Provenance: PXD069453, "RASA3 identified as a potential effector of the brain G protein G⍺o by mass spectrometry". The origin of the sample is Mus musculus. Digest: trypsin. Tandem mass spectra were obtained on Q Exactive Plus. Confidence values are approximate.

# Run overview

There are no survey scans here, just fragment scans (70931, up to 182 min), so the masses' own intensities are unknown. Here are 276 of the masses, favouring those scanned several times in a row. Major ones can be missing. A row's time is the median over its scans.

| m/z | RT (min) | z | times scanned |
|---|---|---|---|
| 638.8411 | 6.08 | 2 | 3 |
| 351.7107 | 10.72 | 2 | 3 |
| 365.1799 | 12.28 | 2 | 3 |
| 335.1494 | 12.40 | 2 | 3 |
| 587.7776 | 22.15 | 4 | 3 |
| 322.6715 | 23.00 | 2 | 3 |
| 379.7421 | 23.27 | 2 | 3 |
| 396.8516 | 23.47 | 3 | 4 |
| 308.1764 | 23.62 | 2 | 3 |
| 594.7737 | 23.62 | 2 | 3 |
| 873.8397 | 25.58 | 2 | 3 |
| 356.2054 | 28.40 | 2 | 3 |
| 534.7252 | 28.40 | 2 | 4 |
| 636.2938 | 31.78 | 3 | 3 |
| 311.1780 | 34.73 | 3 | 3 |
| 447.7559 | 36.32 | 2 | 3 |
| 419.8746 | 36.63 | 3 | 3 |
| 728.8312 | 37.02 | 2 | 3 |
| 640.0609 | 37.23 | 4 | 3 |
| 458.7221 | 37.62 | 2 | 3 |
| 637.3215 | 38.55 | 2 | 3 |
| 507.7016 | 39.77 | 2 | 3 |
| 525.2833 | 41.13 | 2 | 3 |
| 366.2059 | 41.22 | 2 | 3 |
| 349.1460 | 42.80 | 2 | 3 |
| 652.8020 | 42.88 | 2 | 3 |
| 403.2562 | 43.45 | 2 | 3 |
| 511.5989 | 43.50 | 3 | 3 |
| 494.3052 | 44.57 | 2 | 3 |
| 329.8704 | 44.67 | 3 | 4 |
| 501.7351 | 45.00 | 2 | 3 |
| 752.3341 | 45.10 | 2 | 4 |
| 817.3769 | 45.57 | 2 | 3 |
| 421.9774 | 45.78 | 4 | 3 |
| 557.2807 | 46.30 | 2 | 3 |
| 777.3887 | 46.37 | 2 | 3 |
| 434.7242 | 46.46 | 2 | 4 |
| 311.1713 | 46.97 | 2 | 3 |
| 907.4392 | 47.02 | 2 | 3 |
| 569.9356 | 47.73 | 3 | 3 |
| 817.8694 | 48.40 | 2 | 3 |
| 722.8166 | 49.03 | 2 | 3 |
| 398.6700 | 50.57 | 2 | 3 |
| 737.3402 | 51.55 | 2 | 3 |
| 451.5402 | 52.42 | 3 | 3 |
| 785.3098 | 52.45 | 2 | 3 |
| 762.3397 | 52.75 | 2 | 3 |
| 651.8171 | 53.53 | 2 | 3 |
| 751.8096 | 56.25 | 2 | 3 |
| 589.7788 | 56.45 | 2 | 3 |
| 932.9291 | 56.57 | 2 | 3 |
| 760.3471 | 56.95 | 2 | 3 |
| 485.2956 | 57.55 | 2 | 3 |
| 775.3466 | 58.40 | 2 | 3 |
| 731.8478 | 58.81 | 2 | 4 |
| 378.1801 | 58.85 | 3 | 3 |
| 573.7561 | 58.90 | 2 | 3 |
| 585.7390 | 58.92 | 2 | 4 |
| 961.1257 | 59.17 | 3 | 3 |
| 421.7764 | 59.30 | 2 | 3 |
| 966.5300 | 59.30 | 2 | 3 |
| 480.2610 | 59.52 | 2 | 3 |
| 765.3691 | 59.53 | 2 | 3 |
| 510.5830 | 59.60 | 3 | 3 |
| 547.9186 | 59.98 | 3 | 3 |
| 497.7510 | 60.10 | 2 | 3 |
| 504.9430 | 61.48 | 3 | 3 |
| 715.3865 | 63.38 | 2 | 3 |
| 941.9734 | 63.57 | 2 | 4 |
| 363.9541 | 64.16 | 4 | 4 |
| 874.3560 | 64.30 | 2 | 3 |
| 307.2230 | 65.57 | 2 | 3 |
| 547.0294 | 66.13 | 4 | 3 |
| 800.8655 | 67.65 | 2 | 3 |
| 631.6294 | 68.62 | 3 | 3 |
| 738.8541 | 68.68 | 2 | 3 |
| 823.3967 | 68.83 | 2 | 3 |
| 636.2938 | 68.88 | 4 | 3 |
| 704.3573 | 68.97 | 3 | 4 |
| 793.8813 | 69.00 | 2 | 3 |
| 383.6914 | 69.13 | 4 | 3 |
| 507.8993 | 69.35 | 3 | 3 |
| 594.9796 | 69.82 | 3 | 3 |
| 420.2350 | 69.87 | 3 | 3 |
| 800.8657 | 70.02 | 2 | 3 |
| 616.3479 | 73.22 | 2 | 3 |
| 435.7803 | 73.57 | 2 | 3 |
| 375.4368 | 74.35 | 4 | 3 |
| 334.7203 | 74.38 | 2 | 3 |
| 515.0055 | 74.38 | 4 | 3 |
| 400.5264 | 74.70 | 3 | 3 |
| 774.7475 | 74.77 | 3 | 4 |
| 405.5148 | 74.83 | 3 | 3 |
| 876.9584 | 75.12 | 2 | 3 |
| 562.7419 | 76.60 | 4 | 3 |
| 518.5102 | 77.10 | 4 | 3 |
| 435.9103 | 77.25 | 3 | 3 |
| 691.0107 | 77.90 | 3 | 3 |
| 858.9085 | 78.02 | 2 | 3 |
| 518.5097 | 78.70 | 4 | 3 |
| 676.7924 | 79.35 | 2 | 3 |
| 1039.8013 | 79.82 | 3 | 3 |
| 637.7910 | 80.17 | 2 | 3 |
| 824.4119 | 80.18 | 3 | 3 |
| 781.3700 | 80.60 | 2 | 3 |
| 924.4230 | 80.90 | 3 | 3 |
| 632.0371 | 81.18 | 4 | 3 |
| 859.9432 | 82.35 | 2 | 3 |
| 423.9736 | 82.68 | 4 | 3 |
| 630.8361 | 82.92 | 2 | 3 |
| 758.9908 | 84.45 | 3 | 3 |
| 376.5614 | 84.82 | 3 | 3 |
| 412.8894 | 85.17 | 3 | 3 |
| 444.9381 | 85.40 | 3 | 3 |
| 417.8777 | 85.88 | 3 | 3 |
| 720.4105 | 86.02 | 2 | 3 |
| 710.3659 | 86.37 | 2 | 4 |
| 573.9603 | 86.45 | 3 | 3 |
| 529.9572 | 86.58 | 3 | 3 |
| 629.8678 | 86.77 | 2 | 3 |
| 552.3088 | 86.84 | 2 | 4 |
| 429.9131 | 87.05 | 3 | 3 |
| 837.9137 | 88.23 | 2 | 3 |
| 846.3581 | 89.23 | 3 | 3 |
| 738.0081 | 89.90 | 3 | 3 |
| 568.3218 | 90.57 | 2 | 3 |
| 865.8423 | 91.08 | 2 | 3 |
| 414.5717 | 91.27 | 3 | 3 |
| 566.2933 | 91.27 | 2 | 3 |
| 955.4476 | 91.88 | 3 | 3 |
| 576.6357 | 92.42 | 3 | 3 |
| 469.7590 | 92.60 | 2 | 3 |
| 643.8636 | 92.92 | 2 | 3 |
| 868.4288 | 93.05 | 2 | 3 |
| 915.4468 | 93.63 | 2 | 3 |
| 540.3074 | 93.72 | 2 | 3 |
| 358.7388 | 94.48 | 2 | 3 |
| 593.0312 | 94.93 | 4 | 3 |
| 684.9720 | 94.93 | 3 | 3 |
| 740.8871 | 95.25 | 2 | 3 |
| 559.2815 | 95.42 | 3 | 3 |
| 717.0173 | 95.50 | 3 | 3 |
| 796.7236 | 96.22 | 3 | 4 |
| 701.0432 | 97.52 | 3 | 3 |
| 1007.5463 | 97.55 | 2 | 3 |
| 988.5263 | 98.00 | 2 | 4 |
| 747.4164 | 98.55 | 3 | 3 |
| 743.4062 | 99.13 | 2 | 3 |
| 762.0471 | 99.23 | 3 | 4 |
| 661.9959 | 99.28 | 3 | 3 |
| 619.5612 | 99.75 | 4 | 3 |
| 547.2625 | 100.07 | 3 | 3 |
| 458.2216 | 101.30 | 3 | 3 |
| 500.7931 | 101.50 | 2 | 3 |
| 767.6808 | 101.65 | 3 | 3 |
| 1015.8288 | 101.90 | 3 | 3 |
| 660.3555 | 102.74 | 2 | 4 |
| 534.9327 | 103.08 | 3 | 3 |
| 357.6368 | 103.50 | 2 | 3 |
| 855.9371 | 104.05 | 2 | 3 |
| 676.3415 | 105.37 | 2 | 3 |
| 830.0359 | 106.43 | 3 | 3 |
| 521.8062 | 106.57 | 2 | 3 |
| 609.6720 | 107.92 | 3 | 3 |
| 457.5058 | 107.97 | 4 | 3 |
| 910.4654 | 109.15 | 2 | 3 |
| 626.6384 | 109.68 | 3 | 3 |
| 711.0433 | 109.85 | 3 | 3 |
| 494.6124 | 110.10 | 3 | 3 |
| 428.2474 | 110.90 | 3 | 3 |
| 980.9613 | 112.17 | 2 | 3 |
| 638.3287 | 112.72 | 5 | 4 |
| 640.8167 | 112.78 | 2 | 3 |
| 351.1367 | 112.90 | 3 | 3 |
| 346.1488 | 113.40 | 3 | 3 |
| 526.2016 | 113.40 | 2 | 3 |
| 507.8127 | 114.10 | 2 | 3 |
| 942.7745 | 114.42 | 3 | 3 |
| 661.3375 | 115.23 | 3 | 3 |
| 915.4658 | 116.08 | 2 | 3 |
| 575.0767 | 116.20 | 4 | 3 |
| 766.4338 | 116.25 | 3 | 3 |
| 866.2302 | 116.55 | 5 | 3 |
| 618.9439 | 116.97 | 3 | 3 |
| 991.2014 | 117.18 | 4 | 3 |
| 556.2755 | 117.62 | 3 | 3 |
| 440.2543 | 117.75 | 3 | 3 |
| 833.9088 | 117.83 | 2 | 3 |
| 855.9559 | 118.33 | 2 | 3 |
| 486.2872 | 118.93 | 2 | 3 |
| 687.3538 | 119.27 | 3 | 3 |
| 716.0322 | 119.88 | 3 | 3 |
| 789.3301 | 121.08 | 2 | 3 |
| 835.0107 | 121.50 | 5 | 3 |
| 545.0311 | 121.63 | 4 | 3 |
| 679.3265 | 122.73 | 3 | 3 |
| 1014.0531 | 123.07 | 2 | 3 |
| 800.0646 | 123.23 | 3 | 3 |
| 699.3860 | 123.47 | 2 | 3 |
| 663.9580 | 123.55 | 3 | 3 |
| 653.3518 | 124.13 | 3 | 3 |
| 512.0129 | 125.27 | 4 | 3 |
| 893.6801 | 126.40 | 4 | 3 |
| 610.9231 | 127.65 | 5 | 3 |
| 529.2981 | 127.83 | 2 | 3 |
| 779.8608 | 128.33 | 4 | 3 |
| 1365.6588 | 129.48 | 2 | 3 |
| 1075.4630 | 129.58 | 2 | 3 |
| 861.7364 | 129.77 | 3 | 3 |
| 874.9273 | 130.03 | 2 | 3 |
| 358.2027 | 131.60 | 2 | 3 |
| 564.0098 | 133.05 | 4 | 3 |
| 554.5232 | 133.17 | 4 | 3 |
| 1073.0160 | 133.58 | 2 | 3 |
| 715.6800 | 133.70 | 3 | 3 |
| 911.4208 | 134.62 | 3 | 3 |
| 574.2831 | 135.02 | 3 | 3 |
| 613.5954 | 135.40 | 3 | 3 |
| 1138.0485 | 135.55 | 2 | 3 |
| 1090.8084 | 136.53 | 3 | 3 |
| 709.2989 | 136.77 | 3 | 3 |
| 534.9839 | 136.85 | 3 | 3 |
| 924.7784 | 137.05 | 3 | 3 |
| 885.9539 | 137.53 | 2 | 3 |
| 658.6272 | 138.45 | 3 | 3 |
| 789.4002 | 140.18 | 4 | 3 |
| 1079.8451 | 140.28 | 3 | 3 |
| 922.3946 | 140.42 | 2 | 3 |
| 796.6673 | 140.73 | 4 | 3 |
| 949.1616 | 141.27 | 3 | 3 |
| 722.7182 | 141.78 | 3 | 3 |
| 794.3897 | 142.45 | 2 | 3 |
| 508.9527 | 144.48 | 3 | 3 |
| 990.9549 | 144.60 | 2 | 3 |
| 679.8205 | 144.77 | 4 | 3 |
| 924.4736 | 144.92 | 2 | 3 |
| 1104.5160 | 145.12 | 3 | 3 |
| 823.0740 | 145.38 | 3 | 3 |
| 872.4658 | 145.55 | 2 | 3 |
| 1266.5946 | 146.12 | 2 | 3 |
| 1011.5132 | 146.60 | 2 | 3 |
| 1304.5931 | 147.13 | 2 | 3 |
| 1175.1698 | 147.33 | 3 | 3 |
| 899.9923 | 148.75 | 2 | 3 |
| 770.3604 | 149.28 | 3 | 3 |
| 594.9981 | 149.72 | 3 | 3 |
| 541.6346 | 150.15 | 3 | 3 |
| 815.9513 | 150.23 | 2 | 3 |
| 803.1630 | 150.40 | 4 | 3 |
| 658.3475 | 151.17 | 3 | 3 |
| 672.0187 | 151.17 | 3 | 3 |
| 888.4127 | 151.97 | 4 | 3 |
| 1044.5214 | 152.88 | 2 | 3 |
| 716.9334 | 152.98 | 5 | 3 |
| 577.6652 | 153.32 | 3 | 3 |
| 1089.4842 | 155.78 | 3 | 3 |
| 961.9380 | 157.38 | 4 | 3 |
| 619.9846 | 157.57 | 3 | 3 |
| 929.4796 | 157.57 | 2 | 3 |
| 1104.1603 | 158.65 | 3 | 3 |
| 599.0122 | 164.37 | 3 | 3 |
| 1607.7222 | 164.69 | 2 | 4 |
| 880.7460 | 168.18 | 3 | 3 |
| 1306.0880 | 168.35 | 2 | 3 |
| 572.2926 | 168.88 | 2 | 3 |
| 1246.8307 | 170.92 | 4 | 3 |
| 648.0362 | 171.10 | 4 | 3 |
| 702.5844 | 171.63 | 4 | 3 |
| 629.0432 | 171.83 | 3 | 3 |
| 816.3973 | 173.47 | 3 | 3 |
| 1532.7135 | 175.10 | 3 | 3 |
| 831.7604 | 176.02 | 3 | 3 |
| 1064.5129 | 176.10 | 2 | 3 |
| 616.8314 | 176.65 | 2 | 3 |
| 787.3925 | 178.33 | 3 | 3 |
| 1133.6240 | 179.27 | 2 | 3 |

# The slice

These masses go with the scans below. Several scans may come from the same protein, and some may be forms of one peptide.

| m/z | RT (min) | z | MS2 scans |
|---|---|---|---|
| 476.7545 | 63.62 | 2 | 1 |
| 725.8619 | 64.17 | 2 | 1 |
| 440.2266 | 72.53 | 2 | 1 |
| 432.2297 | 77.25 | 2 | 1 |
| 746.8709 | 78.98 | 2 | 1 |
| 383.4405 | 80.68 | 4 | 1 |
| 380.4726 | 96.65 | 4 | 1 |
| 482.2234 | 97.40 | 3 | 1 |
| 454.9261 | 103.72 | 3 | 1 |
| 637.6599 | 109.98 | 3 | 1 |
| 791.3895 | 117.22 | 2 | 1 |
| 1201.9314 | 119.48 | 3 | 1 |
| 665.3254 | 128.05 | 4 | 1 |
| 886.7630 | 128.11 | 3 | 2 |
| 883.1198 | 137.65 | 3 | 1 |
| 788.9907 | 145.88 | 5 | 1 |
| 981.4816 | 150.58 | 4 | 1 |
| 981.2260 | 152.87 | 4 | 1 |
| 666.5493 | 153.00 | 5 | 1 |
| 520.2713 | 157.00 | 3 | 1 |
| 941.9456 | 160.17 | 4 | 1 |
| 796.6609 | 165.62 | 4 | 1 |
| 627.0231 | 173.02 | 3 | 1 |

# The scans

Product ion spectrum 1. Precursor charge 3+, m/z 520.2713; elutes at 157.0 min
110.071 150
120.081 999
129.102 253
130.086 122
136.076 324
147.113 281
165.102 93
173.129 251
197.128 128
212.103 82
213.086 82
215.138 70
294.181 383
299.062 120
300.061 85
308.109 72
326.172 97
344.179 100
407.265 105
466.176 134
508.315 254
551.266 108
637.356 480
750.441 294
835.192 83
Match: none found

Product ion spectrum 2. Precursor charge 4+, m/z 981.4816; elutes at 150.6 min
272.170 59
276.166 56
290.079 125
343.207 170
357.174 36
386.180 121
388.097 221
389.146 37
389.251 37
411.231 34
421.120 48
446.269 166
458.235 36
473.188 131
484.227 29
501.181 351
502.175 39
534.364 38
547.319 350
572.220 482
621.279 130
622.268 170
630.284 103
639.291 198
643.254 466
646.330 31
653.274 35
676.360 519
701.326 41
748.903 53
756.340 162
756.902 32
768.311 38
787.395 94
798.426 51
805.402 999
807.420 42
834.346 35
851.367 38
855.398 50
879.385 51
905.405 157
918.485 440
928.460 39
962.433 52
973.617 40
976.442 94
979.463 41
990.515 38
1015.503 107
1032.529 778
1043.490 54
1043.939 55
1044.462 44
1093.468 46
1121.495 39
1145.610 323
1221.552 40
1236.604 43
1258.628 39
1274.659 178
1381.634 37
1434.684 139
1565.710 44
Match: QMELHPDKPPILLVAGKDDMEMC[Carbamidomethyl]ELNLEETGLTR (confidence 99%)
Source protein: Unconventional myosin-VI (Myo6, Q64331)
Explained peaks: 276.17: y(2), 290.08: int. C[Carbamidomethyl]E, 357.17: int. ELN, 389.15: b(3), 389.25: y(3), 421.12: int. EMC[Carbamidomethyl], 446.27: y(4), 484.23: b(4)-H2O, 534.36: int. PPILL, 547.32: y(5), 621.28: b(5)-H2O, 622.27: b(5)-NH3, 639.29: b(5), 676.36: y(6), 787.40: y(7)-H2O, 805.40: y(7), 834.35: b(7)-NH3, 851.37: b(7), 918.49: y(8), 962.43: b(8)-NH3, 979.46: b(8), 1015.50: y(9)-NH3, 1032.53: y(9), 1145.61: y(10), 1236.60: b(22)-NH3^2+, 1274.66: y(11), 1434.68: y(12), 1565.71: y(13)

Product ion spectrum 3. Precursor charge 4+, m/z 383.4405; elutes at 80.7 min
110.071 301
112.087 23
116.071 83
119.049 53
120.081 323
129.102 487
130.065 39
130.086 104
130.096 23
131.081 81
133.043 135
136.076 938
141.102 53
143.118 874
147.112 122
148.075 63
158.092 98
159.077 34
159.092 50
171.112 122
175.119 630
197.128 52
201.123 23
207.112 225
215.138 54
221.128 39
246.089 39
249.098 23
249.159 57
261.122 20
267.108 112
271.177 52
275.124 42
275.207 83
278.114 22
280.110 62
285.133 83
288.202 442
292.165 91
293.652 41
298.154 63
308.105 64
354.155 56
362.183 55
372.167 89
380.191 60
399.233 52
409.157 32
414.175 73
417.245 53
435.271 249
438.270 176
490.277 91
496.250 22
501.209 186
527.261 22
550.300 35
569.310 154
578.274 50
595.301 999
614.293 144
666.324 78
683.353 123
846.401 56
Match: ASFHELYNMYKK (confidence 99%)
Source protein: Unconventional myosin-VI (Myo6, Q64331)
Explained peaks: 110.07: imm. H, 120.08: imm. F, 129.10: y(1)-H2O, 130.09: y(1)-NH3, 131.08: a(2), 136.08: imm. Y, 147.11: y(1), 159.08: b(2), 275.21: y(2), 354.16: int. SFH-H2O, 362.18: int. HEL-H2O, 372.17: int. SFH, 380.19: int. HEL, 414.18: int. FHE, 438.27: y(3), 501.21: int. SFHE, 527.26: int. FHEL, 569.31: y(4), 666.32: y(5)-NH3, 683.35: y(5)

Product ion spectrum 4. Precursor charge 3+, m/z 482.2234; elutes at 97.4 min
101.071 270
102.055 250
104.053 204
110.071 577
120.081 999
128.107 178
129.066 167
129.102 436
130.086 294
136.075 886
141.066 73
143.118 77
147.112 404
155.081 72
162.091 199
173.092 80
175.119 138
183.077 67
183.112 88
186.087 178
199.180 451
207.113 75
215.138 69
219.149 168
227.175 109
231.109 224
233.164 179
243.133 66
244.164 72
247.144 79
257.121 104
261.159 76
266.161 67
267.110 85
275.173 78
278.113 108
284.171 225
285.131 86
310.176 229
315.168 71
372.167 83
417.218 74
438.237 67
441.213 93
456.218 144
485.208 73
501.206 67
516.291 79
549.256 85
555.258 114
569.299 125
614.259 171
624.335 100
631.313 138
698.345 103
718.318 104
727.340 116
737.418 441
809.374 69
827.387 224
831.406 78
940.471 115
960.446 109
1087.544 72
Match: [Acetyl]-ASFHELYNMYK (confidence 85%)
Source protein: Unconventional myosin-VI (Myo6, Q64331)
Explained peaks: 102.06: imm. E, 104.05: imm. M, 110.07: imm. H, 120.08: imm. F, 129.10: y(1)-H2O, 130.09: y(1)-NH3, 136.08: imm. Y, 147.11: y(1), 173.09: a(2), 183.08: b(2)-H2O, 215.14: int. EL-CO, 243.13: int. EL, 267.11: int. HE, 278.11: int. YN, 310.18: y(2), 372.17: int. SFH, 441.21: y(3), 501.21: int. SFHE, 549.26: y(8)^2+, 555.26: y(4), 614.26: b(5), 718.32: y(5), 727.34: b(6), 831.41: y(6), 960.45: y(7)

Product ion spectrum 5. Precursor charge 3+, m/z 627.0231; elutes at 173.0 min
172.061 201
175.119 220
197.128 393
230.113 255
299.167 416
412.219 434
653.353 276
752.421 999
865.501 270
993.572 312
Match: TGAFSIPVIQIVYETLK (confidence 90%)
Source protein: ATP-dependent RNA helicase DDX1 (Ddx1, Q91VR5)
Explained peaks: 197.13: int. PV, 230.11: b(3), 653.35: y(5), 752.42: y(6), 865.50: y(7), 993.57: y(8)

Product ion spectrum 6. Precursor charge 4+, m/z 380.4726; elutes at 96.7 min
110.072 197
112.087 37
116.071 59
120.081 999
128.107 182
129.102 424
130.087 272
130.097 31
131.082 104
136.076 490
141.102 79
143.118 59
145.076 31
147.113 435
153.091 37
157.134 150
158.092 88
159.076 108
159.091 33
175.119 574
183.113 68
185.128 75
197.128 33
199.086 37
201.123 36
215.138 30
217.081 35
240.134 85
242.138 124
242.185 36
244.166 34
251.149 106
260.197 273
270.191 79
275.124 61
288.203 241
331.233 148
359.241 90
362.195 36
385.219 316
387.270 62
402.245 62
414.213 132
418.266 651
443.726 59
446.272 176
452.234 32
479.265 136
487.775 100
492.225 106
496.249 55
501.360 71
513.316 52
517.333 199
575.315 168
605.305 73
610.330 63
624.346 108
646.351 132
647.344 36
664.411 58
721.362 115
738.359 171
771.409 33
Match: RLDKFNEVVSALK (confidence 99%)
Source protein: Unconventional myosin-VI (Myo6, Q64331)
Explained peaks: 112.09: imm. R-NH3, 120.08: imm. F, 129.10: y(1)-H2O, 130.09: y(1)-NH3, 147.11: y(1), 201.12: y(4)-NH3^2+, 242.19: y(2)-H2O, 260.20: y(2), 270.19: b(2), 331.23: y(3), 385.22: b(3), 418.27: y(4), 443.73: b(7)-NH3^2+, 452.23: b(7)^2+, 513.32: b(4), 517.33: y(5)

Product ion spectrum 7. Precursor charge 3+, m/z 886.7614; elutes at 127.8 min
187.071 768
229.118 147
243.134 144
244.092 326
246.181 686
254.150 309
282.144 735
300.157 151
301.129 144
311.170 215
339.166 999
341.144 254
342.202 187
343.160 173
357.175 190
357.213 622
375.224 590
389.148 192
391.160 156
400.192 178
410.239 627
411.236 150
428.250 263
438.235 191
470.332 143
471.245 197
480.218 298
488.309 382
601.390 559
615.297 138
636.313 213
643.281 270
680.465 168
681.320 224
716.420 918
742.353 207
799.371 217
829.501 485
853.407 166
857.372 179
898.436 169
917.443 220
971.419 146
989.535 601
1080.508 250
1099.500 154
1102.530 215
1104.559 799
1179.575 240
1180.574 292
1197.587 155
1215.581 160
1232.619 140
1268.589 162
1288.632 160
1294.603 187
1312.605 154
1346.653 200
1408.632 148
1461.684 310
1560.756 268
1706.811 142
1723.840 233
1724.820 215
Match: EGLGVNEVHYVDNQDC[Carbamidomethyl]IDLIEVK (confidence 99%)
Source protein: Unconventional myosin-VI (Myo6, Q64331)
Explained peaks: 187.07: b(2), 229.12: int. EV, 243.13: int. IE, 244.09: int. NE, 246.18: y(2), 282.14: b(3)-H2O, 300.16: b(3), 301.13: int. HY, 339.17: b(4)-H2O, 342.20: int. IDL, 343.16: int. VNE, 357.18: b(4), 357.21: y(3)-H2O, 375.22: y(3), 389.15: int. DC[Carbamidomethyl]I, 438.24: b(5)-H2O, 471.25: int. DLIE, 480.22: int. NEVH, 488.31: y(4), 601.39: y(5), 681.32: b(7)-H2O, 716.42: y(6), 829.50: y(7), 853.41: y(14)-H2O^2+, 917.44: b(9)-H2O, 989.54: y(8), 1080.51: b(10)-H2O, 1104.56: y(9), 1179.58: b(11)-H2O, 1180.57: b(11)-H2O iso1, 1197.59: b(11), 1215.58: y(10)-NH3, 1232.62: y(10), 1294.60: b(12)-H2O, 1312.61: b(12), 1346.65: y(11), 1461.68: y(12), 1560.76: y(13)

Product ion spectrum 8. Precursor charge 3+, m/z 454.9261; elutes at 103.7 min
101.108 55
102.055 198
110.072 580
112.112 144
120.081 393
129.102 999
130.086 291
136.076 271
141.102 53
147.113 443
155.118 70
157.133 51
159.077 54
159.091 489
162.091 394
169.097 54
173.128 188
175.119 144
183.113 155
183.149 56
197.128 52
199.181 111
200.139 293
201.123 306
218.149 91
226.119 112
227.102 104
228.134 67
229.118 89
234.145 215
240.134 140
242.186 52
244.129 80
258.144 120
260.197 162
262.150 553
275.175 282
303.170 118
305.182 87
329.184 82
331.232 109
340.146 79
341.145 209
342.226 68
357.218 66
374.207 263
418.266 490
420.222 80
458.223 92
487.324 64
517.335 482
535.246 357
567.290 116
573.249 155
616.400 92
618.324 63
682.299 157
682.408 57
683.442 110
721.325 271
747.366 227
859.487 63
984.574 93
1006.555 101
Against scan 6, the neutral mass is about 156.10 Da lighter. The peaks in common include scan 6's y(1), y(2), y(3), y(4) and y(5). Moved by the same mass: that scan's b(3) to 229.12 (b(2) here).
Match: LDKFNEVVSALK (confidence 99%)
Source protein: Unconventional myosin-VI (Myo6, Q64331)
Explained peaks: 101.11: imm. K, 102.06: imm. E, 120.08: imm. F, 129.10: y(1)-H2O, 130.09: y(1)-NH3, 147.11: y(1), 201.12: a(2), 229.12: b(2), 240.13: int. VSA-H2O, 242.19: y(2)-H2O, 244.13: b(4)-NH3^2+, 258.14: int. VSA, 260.20: y(2), 331.23: y(3), 418.27: y(4), 517.34: y(5), 616.40: y(6), 618.32: b(5), 747.37: b(6), 859.49: y(8), 1006.56: y(9)

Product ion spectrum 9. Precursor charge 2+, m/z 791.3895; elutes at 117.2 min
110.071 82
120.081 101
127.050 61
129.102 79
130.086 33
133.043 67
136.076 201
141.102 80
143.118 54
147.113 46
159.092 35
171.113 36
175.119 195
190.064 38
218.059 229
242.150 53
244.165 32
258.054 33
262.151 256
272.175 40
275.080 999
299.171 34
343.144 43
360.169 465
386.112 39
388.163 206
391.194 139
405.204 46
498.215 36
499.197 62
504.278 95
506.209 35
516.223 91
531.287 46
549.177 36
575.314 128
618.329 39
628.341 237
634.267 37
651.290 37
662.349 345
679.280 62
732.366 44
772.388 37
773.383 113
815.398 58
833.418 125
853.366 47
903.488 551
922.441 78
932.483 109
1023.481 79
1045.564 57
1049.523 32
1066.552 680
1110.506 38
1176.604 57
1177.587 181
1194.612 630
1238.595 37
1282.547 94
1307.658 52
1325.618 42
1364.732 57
Match: C[Carbamidomethyl]GGIQYLQSAIESR (confidence 99%)
Source protein: Unconventional myosin-VI (Myo6, Q64331)
Explained peaks: 133.04: a(1), 136.08: imm. Y, 143.12: int. GI-CO, 171.11: int. GI, 175.12: y(1), 190.06: a(2), 218.06: b(2), 242.15: int. IQ, 262.15: y(2), 275.08: b(3), 299.17: int. GIQ, 360.17: a(4), 388.16: b(4), 391.19: y(3), 498.22: b(5)-H2O, 499.20: b(5)-NH3, 504.28: y(4), 516.22: b(5), 575.31: y(5), 651.29: a(6), 662.35: y(6), 679.28: b(6), 772.39: y(7)-H2O, 773.38: y(7)-NH3, 903.49: y(8), 1049.52: y(9)-NH3, 1066.55: y(9), 1176.60: y(10)-H2O, 1177.59: y(10)-NH3, 1194.61: y(10)

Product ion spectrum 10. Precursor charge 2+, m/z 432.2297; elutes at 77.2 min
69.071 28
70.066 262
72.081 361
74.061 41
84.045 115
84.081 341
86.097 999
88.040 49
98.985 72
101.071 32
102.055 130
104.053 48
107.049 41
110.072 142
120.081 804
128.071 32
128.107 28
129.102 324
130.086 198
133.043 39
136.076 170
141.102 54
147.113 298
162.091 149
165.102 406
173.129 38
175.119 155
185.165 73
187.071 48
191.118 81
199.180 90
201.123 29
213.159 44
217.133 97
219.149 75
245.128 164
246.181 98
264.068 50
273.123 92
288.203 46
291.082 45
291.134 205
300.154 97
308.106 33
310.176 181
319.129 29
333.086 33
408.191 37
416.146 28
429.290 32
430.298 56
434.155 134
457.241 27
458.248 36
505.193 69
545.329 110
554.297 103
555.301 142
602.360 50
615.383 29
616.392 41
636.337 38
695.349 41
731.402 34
Match: [Delta:H(2)C(2)]-EYDALVK (confidence 85%)
Source protein: Unconventional myosin-VI (Myo6, Q64331)
Explained peaks: 72.08: imm. V, 84.05: imm. E-H2O, 84.08: imm. K-NH3, 86.10: imm. L/I, 88.04: imm. D, 102.06: imm. E, 128.07: a(1), 129.10: y(1)-H2O, 130.09: y(1)-NH3, 136.08: imm. Y, 147.11: y(1), 246.18: y(2), 291.13: a(2), 300.15: int. DAL, 319.13: b(2), 416.15: b(3)-H2O, 430.30: y(4), 434.16: b(3), 505.19: b(4), 545.33: y(5)

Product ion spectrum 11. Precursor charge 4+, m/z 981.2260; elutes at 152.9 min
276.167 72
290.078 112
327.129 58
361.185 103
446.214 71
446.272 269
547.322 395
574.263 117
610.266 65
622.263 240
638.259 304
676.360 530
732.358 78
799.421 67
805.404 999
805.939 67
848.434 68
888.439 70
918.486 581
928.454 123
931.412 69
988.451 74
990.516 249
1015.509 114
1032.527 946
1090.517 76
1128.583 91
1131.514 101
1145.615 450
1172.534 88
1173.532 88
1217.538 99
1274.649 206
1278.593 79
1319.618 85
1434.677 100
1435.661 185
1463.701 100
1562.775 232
Against scan 2, the neutral mass is about 1.02 Da lighter. Recurring here: scan 2's y(5), y(6), y(7), y(8), y(9), y(10), y(11) and y(12). Moved by the same mass: scan 2's b(5) to 638.26.
Match: [Gln->pyro-Glu]-QM[Oxidation]ELHPDKPPILLVAGKDDMEMC[Carbamidomethyl]ELNLEETGLTR (confidence 50%) or [Gln->pyro-Glu]-QMELHPDKPPILLVAGKDDM[Oxidation]EMC[Carbamidomethyl]ELNLEETGLTR (confidence 25%) or [Gln->pyro-Glu]-QMELHPDKPPILLVAGKDDMEM[Oxidation]C[Carbamidomethyl]ELNLEETGLTR (confidence 15%)
The doubt is over which residue is modified.
Source protein: Unconventional myosin-VI (Myo6, Q64331)
Explained peaks under the best match: 276.17: y(2), 290.08: int. C[Carbamidomethyl]E, 446.27: y(4), 547.32: y(5), 574.26: b(5)-CH4SO, 610.27: a(5), 638.26: b(5), 676.36: y(6), 805.40: y(7), 805.94: b(14)^2+, 918.49: y(8), 1015.51: y(9)-NH3, 1032.53: y(9), 1128.58: y(10)-NH3, 1145.62: y(10), 1172.53: b(10), 1173.53: b(10) iso1, 1274.65: y(11), 1434.68: y(12), 1463.70: y(26)-H2O^2+

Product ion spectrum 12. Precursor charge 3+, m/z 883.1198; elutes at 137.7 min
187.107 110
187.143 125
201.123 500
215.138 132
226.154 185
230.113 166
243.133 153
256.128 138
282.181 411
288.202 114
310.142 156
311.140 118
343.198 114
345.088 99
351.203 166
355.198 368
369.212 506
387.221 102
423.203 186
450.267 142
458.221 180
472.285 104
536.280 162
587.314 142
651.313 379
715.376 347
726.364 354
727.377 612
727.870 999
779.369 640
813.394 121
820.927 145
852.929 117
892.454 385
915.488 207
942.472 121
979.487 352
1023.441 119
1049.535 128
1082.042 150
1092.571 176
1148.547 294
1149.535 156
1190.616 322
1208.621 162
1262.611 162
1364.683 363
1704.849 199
Match: LSVSVTQLDPKEEELSLQDITM[Oxidation]R (confidence 90%)
Source protein: Actin-binding protein WASF1 (Wasf1, Q8R5H6)
Explained peaks: 201.12: b(2), 282.18: b(3)-H2O, 343.20: int. TQL, 355.20: int. PKE, 369.21: b(4)-H2O, 387.22: b(4), 423.20: y(3), 458.22: int. TQLD, 472.29: y(4)-CH4SO, 536.28: y(4), 587.31: y(5)-CH4SO, 651.31: y(5), 715.38: y(6)-CH4SO, 726.36: int. PKEEEL, 779.37: y(6), 820.93: y(14)-CH4SO^2+, 852.93: y(14)^2+, 892.45: y(7), 915.49: y(8)-CH4SO, 979.49: y(8), 1092.57: y(9), 1704.85: y(14)

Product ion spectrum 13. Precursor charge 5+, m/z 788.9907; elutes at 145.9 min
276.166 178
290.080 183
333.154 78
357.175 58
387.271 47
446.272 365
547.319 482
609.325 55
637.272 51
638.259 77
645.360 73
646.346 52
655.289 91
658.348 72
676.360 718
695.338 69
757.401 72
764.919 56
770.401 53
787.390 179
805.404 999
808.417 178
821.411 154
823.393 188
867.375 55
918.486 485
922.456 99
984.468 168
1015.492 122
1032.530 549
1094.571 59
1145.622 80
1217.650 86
Match: QM[Oxidation]ELHPDKPPILLVAGKDDMEMC[Carbamidomethyl]ELNLEETGLTR selected as M+2 (confidence 85%)
Source protein: Unconventional myosin-VI (Myo6, Q64331)
Explained peaks: 276.17: y(2), 290.08: int. C[Carbamidomethyl]E, 357.18: int. ELN, 446.27: y(4), 547.32: y(5), 637.27: b(5)-H2O, 638.26: b(5)-NH3, 655.29: b(5), 658.35: y(6)-H2O, 676.36: y(6), 764.92: b(13)^2+, 787.39: y(7)-H2O, 805.40: y(7), 867.38: b(7), 918.49: y(8), 1015.49: y(9)-NH3, 1032.53: y(9), 1145.62: y(10)

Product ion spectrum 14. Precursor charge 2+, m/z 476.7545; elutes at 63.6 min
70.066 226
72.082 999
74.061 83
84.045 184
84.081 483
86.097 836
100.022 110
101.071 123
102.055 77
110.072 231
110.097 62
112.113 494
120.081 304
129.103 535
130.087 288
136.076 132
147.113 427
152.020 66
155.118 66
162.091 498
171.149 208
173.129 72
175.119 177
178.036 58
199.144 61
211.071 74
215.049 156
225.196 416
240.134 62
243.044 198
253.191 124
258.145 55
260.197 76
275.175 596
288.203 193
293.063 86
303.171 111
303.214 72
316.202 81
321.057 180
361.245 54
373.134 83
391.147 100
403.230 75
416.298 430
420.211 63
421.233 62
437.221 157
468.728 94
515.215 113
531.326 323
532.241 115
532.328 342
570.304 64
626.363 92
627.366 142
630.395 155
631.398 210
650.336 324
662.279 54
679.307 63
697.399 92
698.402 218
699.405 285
Match: [Delta:H(2)C(2)]-IYSSDTIK (confidence 55%)
Source protein: Unconventional myosin-VI (Myo6, Q64331), if the peptide is right
Explained peaks: 74.06: imm. T, 84.08: imm. K-NH3, 86.10: imm. L/I, 112.11: a(1), 129.10: y(1)-H2O, 130.09: y(1)-NH3, 136.08: imm. Y, 147.11: y(1), 260.20: y(2), 275.18: a(2), 303.17: b(2), 361.25: y(3), 391.15: int. SSDT, 650.34: y(6)

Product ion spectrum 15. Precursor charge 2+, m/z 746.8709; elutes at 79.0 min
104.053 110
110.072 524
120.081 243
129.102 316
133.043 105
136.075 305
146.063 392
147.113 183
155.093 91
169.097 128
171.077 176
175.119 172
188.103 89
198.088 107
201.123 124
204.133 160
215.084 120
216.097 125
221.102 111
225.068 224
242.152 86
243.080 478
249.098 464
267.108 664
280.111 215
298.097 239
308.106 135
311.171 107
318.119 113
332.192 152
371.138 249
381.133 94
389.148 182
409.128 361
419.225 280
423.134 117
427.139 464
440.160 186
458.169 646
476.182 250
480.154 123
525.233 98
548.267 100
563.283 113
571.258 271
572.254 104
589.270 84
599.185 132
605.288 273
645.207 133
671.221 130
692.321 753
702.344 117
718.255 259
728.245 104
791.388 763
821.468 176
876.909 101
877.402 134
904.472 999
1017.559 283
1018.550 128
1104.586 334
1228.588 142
Match: [Delta:H(2)C(2)]-M[Oxidation]SQSIIVSGESGAGK (confidence 85%)
Source protein: Unconventional myosin-VI (Myo6, Q64331)
Explained peaks: 104.05: imm. M, 129.10: y(1)-H2O, 146.06: a(1), 147.11: y(1), 188.10: int. SQ-CO, 198.09: int. SQ-H2O, 201.12: int. SI, 204.13: y(2), 216.10: int. SQ, 243.08: b(2)-H2O, 332.19: y(4), 371.14: b(3)-H2O, 389.15: b(3), 419.23: y(5), 458.17: b(4)-H2O, 476.18: b(4), 548.27: y(6), 571.26: b(5)-H2O, 589.27: b(5), 605.29: y(7), 692.32: y(8), 702.34: b(6), 791.39: y(9), 904.47: y(10), 1017.56: y(11), 1104.59: y(12)

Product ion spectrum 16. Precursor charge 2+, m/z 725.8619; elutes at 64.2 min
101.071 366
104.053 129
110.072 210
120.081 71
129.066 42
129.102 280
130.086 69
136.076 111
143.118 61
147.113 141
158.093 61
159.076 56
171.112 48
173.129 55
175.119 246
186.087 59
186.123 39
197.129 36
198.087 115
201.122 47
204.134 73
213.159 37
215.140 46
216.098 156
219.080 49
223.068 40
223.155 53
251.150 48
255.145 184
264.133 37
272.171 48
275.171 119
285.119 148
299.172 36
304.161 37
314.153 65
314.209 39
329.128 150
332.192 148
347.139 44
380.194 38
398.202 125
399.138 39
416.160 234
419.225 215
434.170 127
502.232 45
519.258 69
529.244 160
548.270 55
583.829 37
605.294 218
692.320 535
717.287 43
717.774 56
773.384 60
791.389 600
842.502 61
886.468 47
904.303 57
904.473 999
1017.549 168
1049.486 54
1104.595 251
Relative to scan 15, this peptide measures about 42.02 Da lighter. Shared peaks include that scan's y(5), y(6), y(7), y(8), y(9), y(10), y(11) and y(12). Moved by the same mass: scan 15's b(3) to 347.14, b(4) to 434.17.
Match: MSQSIIVSGESGAGK (confidence 99%)
Source protein: Unconventional myosin-VI (Myo6, Q64331)
Explained peaks: 101.07: imm. Q, 104.05: imm. M, 129.07: int. GA, 129.10: y(1)-H2O, 130.09: y(1)-NH3, 147.11: y(1), 173.13: int. SI-CO, 186.09: int. GAG, 186.12: y(2)-H2O, 198.09: int. SQ-H2O, 201.12: int. SI, 204.13: y(2), 213.16: int. IV, 216.10: int. SQ, 219.08: b(2), 275.17: y(3), 314.21: int. SII, 329.13: b(3)-H2O, 332.19: y(4), 347.14: b(3), 416.16: b(4)-H2O, 419.23: y(5), 434.17: b(4), 529.24: b(5)-H2O, 548.27: y(6), 605.29: y(7), 692.32: y(8), 773.38: y(9)-H2O, 791.39: y(9), 886.47: y(10)-H2O, 904.47: y(10), 1017.55: y(11), 1104.60: y(12)

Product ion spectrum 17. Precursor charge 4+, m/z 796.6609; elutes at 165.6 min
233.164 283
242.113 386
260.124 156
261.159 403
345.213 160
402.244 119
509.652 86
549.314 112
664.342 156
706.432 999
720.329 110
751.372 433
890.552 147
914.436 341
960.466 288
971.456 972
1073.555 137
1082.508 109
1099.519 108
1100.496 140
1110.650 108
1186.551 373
Match: LN[Deamidated]LSQVRFLVLDEADGLLSQGYSDFINR (confidence 70%) or LNLSQ[Deamidated]VRFLVLDEADGLLSQGYSDFINR (confidence 10%) or LNLSQVRFLVLDEADGLLSQGYSDFINR selected as M+1 (confidence 5%)
The 1 Da shift has two readings: isotope or deamidation.
Source protein: ATP-dependent RNA helicase DDX1 (Ddx1, Q91VR5)
Explained peaks under the best match: 233.16: int. FL-CO, 261.16: int. FL, 402.24: y(3), 549.31: y(4), 664.34: y(5), 751.37: y(6), 914.44: y(7), 971.46: y(8), 1099.52: y(9), 1186.55: y(10)

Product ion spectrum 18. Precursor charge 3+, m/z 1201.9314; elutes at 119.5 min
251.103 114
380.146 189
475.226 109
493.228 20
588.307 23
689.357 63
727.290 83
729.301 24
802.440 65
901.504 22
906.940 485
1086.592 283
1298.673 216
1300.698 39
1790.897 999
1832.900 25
Match: no reliable match

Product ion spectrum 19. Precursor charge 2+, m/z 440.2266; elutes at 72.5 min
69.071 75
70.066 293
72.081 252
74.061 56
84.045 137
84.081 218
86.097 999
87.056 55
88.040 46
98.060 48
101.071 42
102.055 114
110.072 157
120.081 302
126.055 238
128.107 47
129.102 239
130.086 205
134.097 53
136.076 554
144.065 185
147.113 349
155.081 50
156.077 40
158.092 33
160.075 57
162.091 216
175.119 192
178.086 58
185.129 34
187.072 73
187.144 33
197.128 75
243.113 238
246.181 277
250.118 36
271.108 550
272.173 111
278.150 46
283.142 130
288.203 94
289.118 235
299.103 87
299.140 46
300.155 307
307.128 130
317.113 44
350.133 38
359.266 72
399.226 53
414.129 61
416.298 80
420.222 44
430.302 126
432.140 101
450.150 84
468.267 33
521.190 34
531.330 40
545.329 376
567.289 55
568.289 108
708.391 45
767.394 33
Against scan 10, this peptide measures about 15.99 Da heavier. Shared peaks include that scan's y(1), y(2), y(4) and y(5). Shifted by that mass: that scan's b(3) to 450.15, b(4) to 521.19.
Match: [Acetyl]-EYDALVK (confidence 85%)
Source protein: Unconventional myosin-VI (Myo6, Q64331)
Explained peaks: 72.08: imm. V, 84.05: imm. E-H2O, 84.08: imm. K-NH3, 86.10: imm. L/I, 88.04: imm. D, 102.06: imm. E, 129.10: y(1)-H2O, 130.09: y(1)-NH3, 136.08: imm. Y, 144.07: a(1), 147.11: y(1), 185.13: int. AL, 187.07: int. DA, 246.18: y(2), 300.16: int. DAL, 307.13: a(2), 317.11: b(2)-H2O, 350.13: int. YDA, 359.27: y(3), 399.23: int. DALV, 430.30: y(4), 432.14: b(3)-H2O, 450.15: b(3), 521.19: b(4), 545.33: y(5), 708.39: y(6)

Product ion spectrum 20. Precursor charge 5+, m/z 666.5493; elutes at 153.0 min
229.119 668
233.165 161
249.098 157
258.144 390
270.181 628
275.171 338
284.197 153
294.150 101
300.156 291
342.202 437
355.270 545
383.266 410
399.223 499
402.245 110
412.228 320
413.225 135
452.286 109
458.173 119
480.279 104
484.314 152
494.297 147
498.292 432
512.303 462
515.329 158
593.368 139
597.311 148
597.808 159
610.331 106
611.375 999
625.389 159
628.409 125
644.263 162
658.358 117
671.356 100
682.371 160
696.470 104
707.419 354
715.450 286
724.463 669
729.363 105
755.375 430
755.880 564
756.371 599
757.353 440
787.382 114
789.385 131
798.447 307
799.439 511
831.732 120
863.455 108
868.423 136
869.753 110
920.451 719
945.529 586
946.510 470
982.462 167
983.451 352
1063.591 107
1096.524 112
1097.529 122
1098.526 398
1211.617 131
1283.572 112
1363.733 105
Match: LVGILDILDEENRLPQPSDQ[Deamidated]HFTSVVHQK (confidence 55%) or LVGILDILDEENRLPQ[Deamidated]PSDQHFTSVVHQK (confidence 25%)
The doubt is over which residue is modified.
Source protein: Unconventional myosin-VI (Myo6, Q64331), if the peptide is right
Explained peaks under the best match: 258.14: y(2)-NH3, 270.18: b(3), 275.17: y(2), 284.20: int. GIL, 342.20: int. ILD, 355.27: a(4), 383.27: b(4), 399.22: int. GILD, 412.23: y(3), 593.37: b(6)-H2O, 597.31: y(10)-H2O^2+, 597.81: y(10)-H2O^2+ iso1, 611.38: b(6), 696.47: a(7), 724.46: b(7), 798.45: y(7), 868.42: y(15)^2+, 1211.62: y(10)

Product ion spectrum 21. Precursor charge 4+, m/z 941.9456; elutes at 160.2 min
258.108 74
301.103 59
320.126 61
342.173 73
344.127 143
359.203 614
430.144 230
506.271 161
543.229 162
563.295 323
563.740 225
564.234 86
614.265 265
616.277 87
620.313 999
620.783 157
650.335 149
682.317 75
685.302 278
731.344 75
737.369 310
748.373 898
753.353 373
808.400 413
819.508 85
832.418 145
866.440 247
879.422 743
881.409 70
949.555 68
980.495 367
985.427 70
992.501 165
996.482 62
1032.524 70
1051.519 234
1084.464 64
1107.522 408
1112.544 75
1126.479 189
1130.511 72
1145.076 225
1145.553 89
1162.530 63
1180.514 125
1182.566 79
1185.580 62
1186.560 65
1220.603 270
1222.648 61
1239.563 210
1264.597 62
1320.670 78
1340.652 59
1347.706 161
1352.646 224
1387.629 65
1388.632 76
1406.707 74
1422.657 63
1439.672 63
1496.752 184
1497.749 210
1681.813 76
Match: MTSHHFEGAQILSQLQC[Carbamidomethyl]SGM[Oxidation]VSVLDLMQGGFPSR (confidence 90%)
Source protein: Unconventional myosin-VI (Myo6, Q64331)
Explained peaks: 258.11: int. EGA, 320.13: b(3), 342.17: y(3)-NH3, 359.20: y(3), 506.27: y(4), 563.30: y(5), 563.74: b(10)^2+, 620.31: y(6), 731.34: y(7)-NH3, 748.37: y(7), 879.42: y(8), 992.50: y(9), 1107.52: y(10), 1126.48: b(10), 1130.51: b(20)^2+, 1220.60: y(11), 1239.56: b(11), 1352.65: b(12), 1406.71: y(13), 1422.66: b(13)-NH3, 1439.67: b(13)

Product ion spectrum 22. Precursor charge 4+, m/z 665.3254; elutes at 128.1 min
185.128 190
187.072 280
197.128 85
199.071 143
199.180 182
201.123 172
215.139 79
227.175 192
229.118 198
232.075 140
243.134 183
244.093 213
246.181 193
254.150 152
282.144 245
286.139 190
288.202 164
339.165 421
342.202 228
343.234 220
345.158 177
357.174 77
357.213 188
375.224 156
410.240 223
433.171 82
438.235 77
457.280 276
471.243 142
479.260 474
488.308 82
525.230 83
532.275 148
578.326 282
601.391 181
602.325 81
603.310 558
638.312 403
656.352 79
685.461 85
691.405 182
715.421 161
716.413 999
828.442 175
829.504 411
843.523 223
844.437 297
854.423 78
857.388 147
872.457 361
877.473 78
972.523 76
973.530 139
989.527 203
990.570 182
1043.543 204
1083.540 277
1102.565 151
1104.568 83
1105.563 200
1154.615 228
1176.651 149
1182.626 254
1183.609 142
Same neutral mass as scan 7, in a different charge state and at about the same time. Recurring here: that scan's y(2), y(3), y(4), y(5), y(6), y(7), y(8) and y(9).
Match: EGLGVNEVHYVDNQDC[Carbamidomethyl]IDLIEVK (confidence 90%)
Source protein: Unconventional myosin-VI (Myo6, Q64331)
Explained peaks: 187.07: b(2), 246.18: y(2), 282.14: b(3)-H2O, 339.17: b(4)-H2O, 342.20: int. IDL, 357.17: b(4), 357.21: y(3)-H2O, 375.22: y(3), 438.24: b(5)-H2O, 471.24: int. DLIE, 488.31: y(4), 601.39: y(5), 716.41: y(6), 829.50: y(7), 989.53: y(8), 1104.57: y(9)

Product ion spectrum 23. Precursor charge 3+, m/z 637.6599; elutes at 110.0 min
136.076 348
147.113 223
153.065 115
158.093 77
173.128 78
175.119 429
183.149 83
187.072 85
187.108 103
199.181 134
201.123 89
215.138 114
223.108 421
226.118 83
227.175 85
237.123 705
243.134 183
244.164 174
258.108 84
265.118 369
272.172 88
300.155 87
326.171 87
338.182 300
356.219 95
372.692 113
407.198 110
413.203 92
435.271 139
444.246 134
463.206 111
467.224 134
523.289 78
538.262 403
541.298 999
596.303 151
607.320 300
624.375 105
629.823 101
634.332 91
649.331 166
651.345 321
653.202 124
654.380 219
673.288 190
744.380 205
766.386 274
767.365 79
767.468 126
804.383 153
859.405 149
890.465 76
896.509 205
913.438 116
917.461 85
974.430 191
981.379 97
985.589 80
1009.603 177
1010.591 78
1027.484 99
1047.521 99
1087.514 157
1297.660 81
Match: [Acetyl]-AGSLKDPLLDDHGDFIR (confidence 85%)
Source protein: Unconventional myosin-VI (Myo6, Q64331)
Explained peaks: 153.07: b(2)-H2O, 158.09: y(1)-NH3, 175.12: y(1), 258.11: b(3), 326.17: int. DPL, 372.69: y(6)^2+, 435.27: y(3), 444.25: int. SLKD, 596.30: b(6)-H2O, 607.32: y(5), 649.33: y(11)^2+, 744.38: y(6), 859.41: y(7), 974.43: y(8), 1087.51: y(9), 1297.66: y(11)

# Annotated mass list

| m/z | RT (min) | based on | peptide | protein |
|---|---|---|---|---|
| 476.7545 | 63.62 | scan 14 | [Delta:H(2)C(2)]-IYSSDTIK (uncertain) | Myo6, if the peptide is right |
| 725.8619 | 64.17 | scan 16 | MSQSIIVSGESGAGK | Myo6 |
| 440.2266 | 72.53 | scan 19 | [Acetyl]-EYDALVK | Myo6 |
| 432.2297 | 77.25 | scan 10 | [Delta:H(2)C(2)]-EYDALVK | Myo6 |
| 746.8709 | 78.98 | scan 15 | [Delta:H(2)C(2)]-M[Oxidation]SQSIIVSGESGAGK | Myo6 |
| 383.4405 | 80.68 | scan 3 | ASFHELYNMYKK | Myo6 |
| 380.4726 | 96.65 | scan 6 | RLDKFNEVVSALK | Myo6 |
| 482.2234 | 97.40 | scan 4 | [Acetyl]-ASFHELYNMYK | Myo6 |
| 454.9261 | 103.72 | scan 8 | LDKFNEVVSALK | Myo6 |
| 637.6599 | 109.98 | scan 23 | [Acetyl]-AGSLKDPLLDDHGDFIR | Myo6 |
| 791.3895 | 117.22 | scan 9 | C[Carbamidomethyl]GGIQYLQSAIESR | Myo6 |
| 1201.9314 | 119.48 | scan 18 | unassigned | - |
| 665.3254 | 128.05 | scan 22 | EGLGVNEVHYVDNQDC[Carbamidomethyl]IDLIEVK | Myo6 |
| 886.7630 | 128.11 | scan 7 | EGLGVNEVHYVDNQDC[Carbamidomethyl]IDLIEVK | Myo6 |
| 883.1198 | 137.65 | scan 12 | LSVSVTQLDPKEEELSLQDITM[Oxidation]R | Wasf1 |
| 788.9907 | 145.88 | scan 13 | QM[Oxidation]ELHPDKPPILLVAGKDDMEMC[Carbamidomethyl]ELNLEETGLTR selected as M+2 | Myo6 |
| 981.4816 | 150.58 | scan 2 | QMELHPDKPPILLVAGKDDMEMC[Carbamidomethyl]ELNLEETGLTR | Myo6 |
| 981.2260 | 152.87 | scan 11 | [Gln->pyro-Glu]-QM[Oxidation]ELHPDKPPILLVAGKDDMEMC[Carbamidomethyl]ELNLEETGLTR (site uncertain) | Myo6 |
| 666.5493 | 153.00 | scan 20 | LVGILDILDEENRLPQPSDQ[Deamidated]HFTSVVHQK (uncertain) | Myo6, if the peptide is right |
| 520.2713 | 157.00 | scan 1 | unassigned | - |
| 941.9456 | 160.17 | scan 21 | MTSHHFEGAQILSQLQC[Carbamidomethyl]SGM[Oxidation]VSVLDLMQGGFPSR | Myo6 |
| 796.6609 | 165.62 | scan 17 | LN[Deamidated]LSQVRFLVLDEADGLLSQGYSDFINR (uncertain) | Ddx1 |
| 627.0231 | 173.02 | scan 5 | TGAFSIPVIQIVYETLK | Ddx1 |

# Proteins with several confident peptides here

- Scans 2, 3, 4, 6, 7, 8, 9, 10, 11, 13, 15, 16, 19, 21, 22 and 23: 11 peptides of Unconventional myosin-VI (Myo6, Q64331). These scans cover residues 143-157, 303-319, 499-521, 675-720, 849-861, 898-904, 1182-1215 and 1233-1246 of its 1262 residues. Scans 14 and 20 may belong here too.
- Scans 5 and 17: 2 peptides of ATP-dependent RNA helicase DDX1 (Ddx1, Q91VR5). These scans cover residues 53-69 and 359-386 of its 740 residues.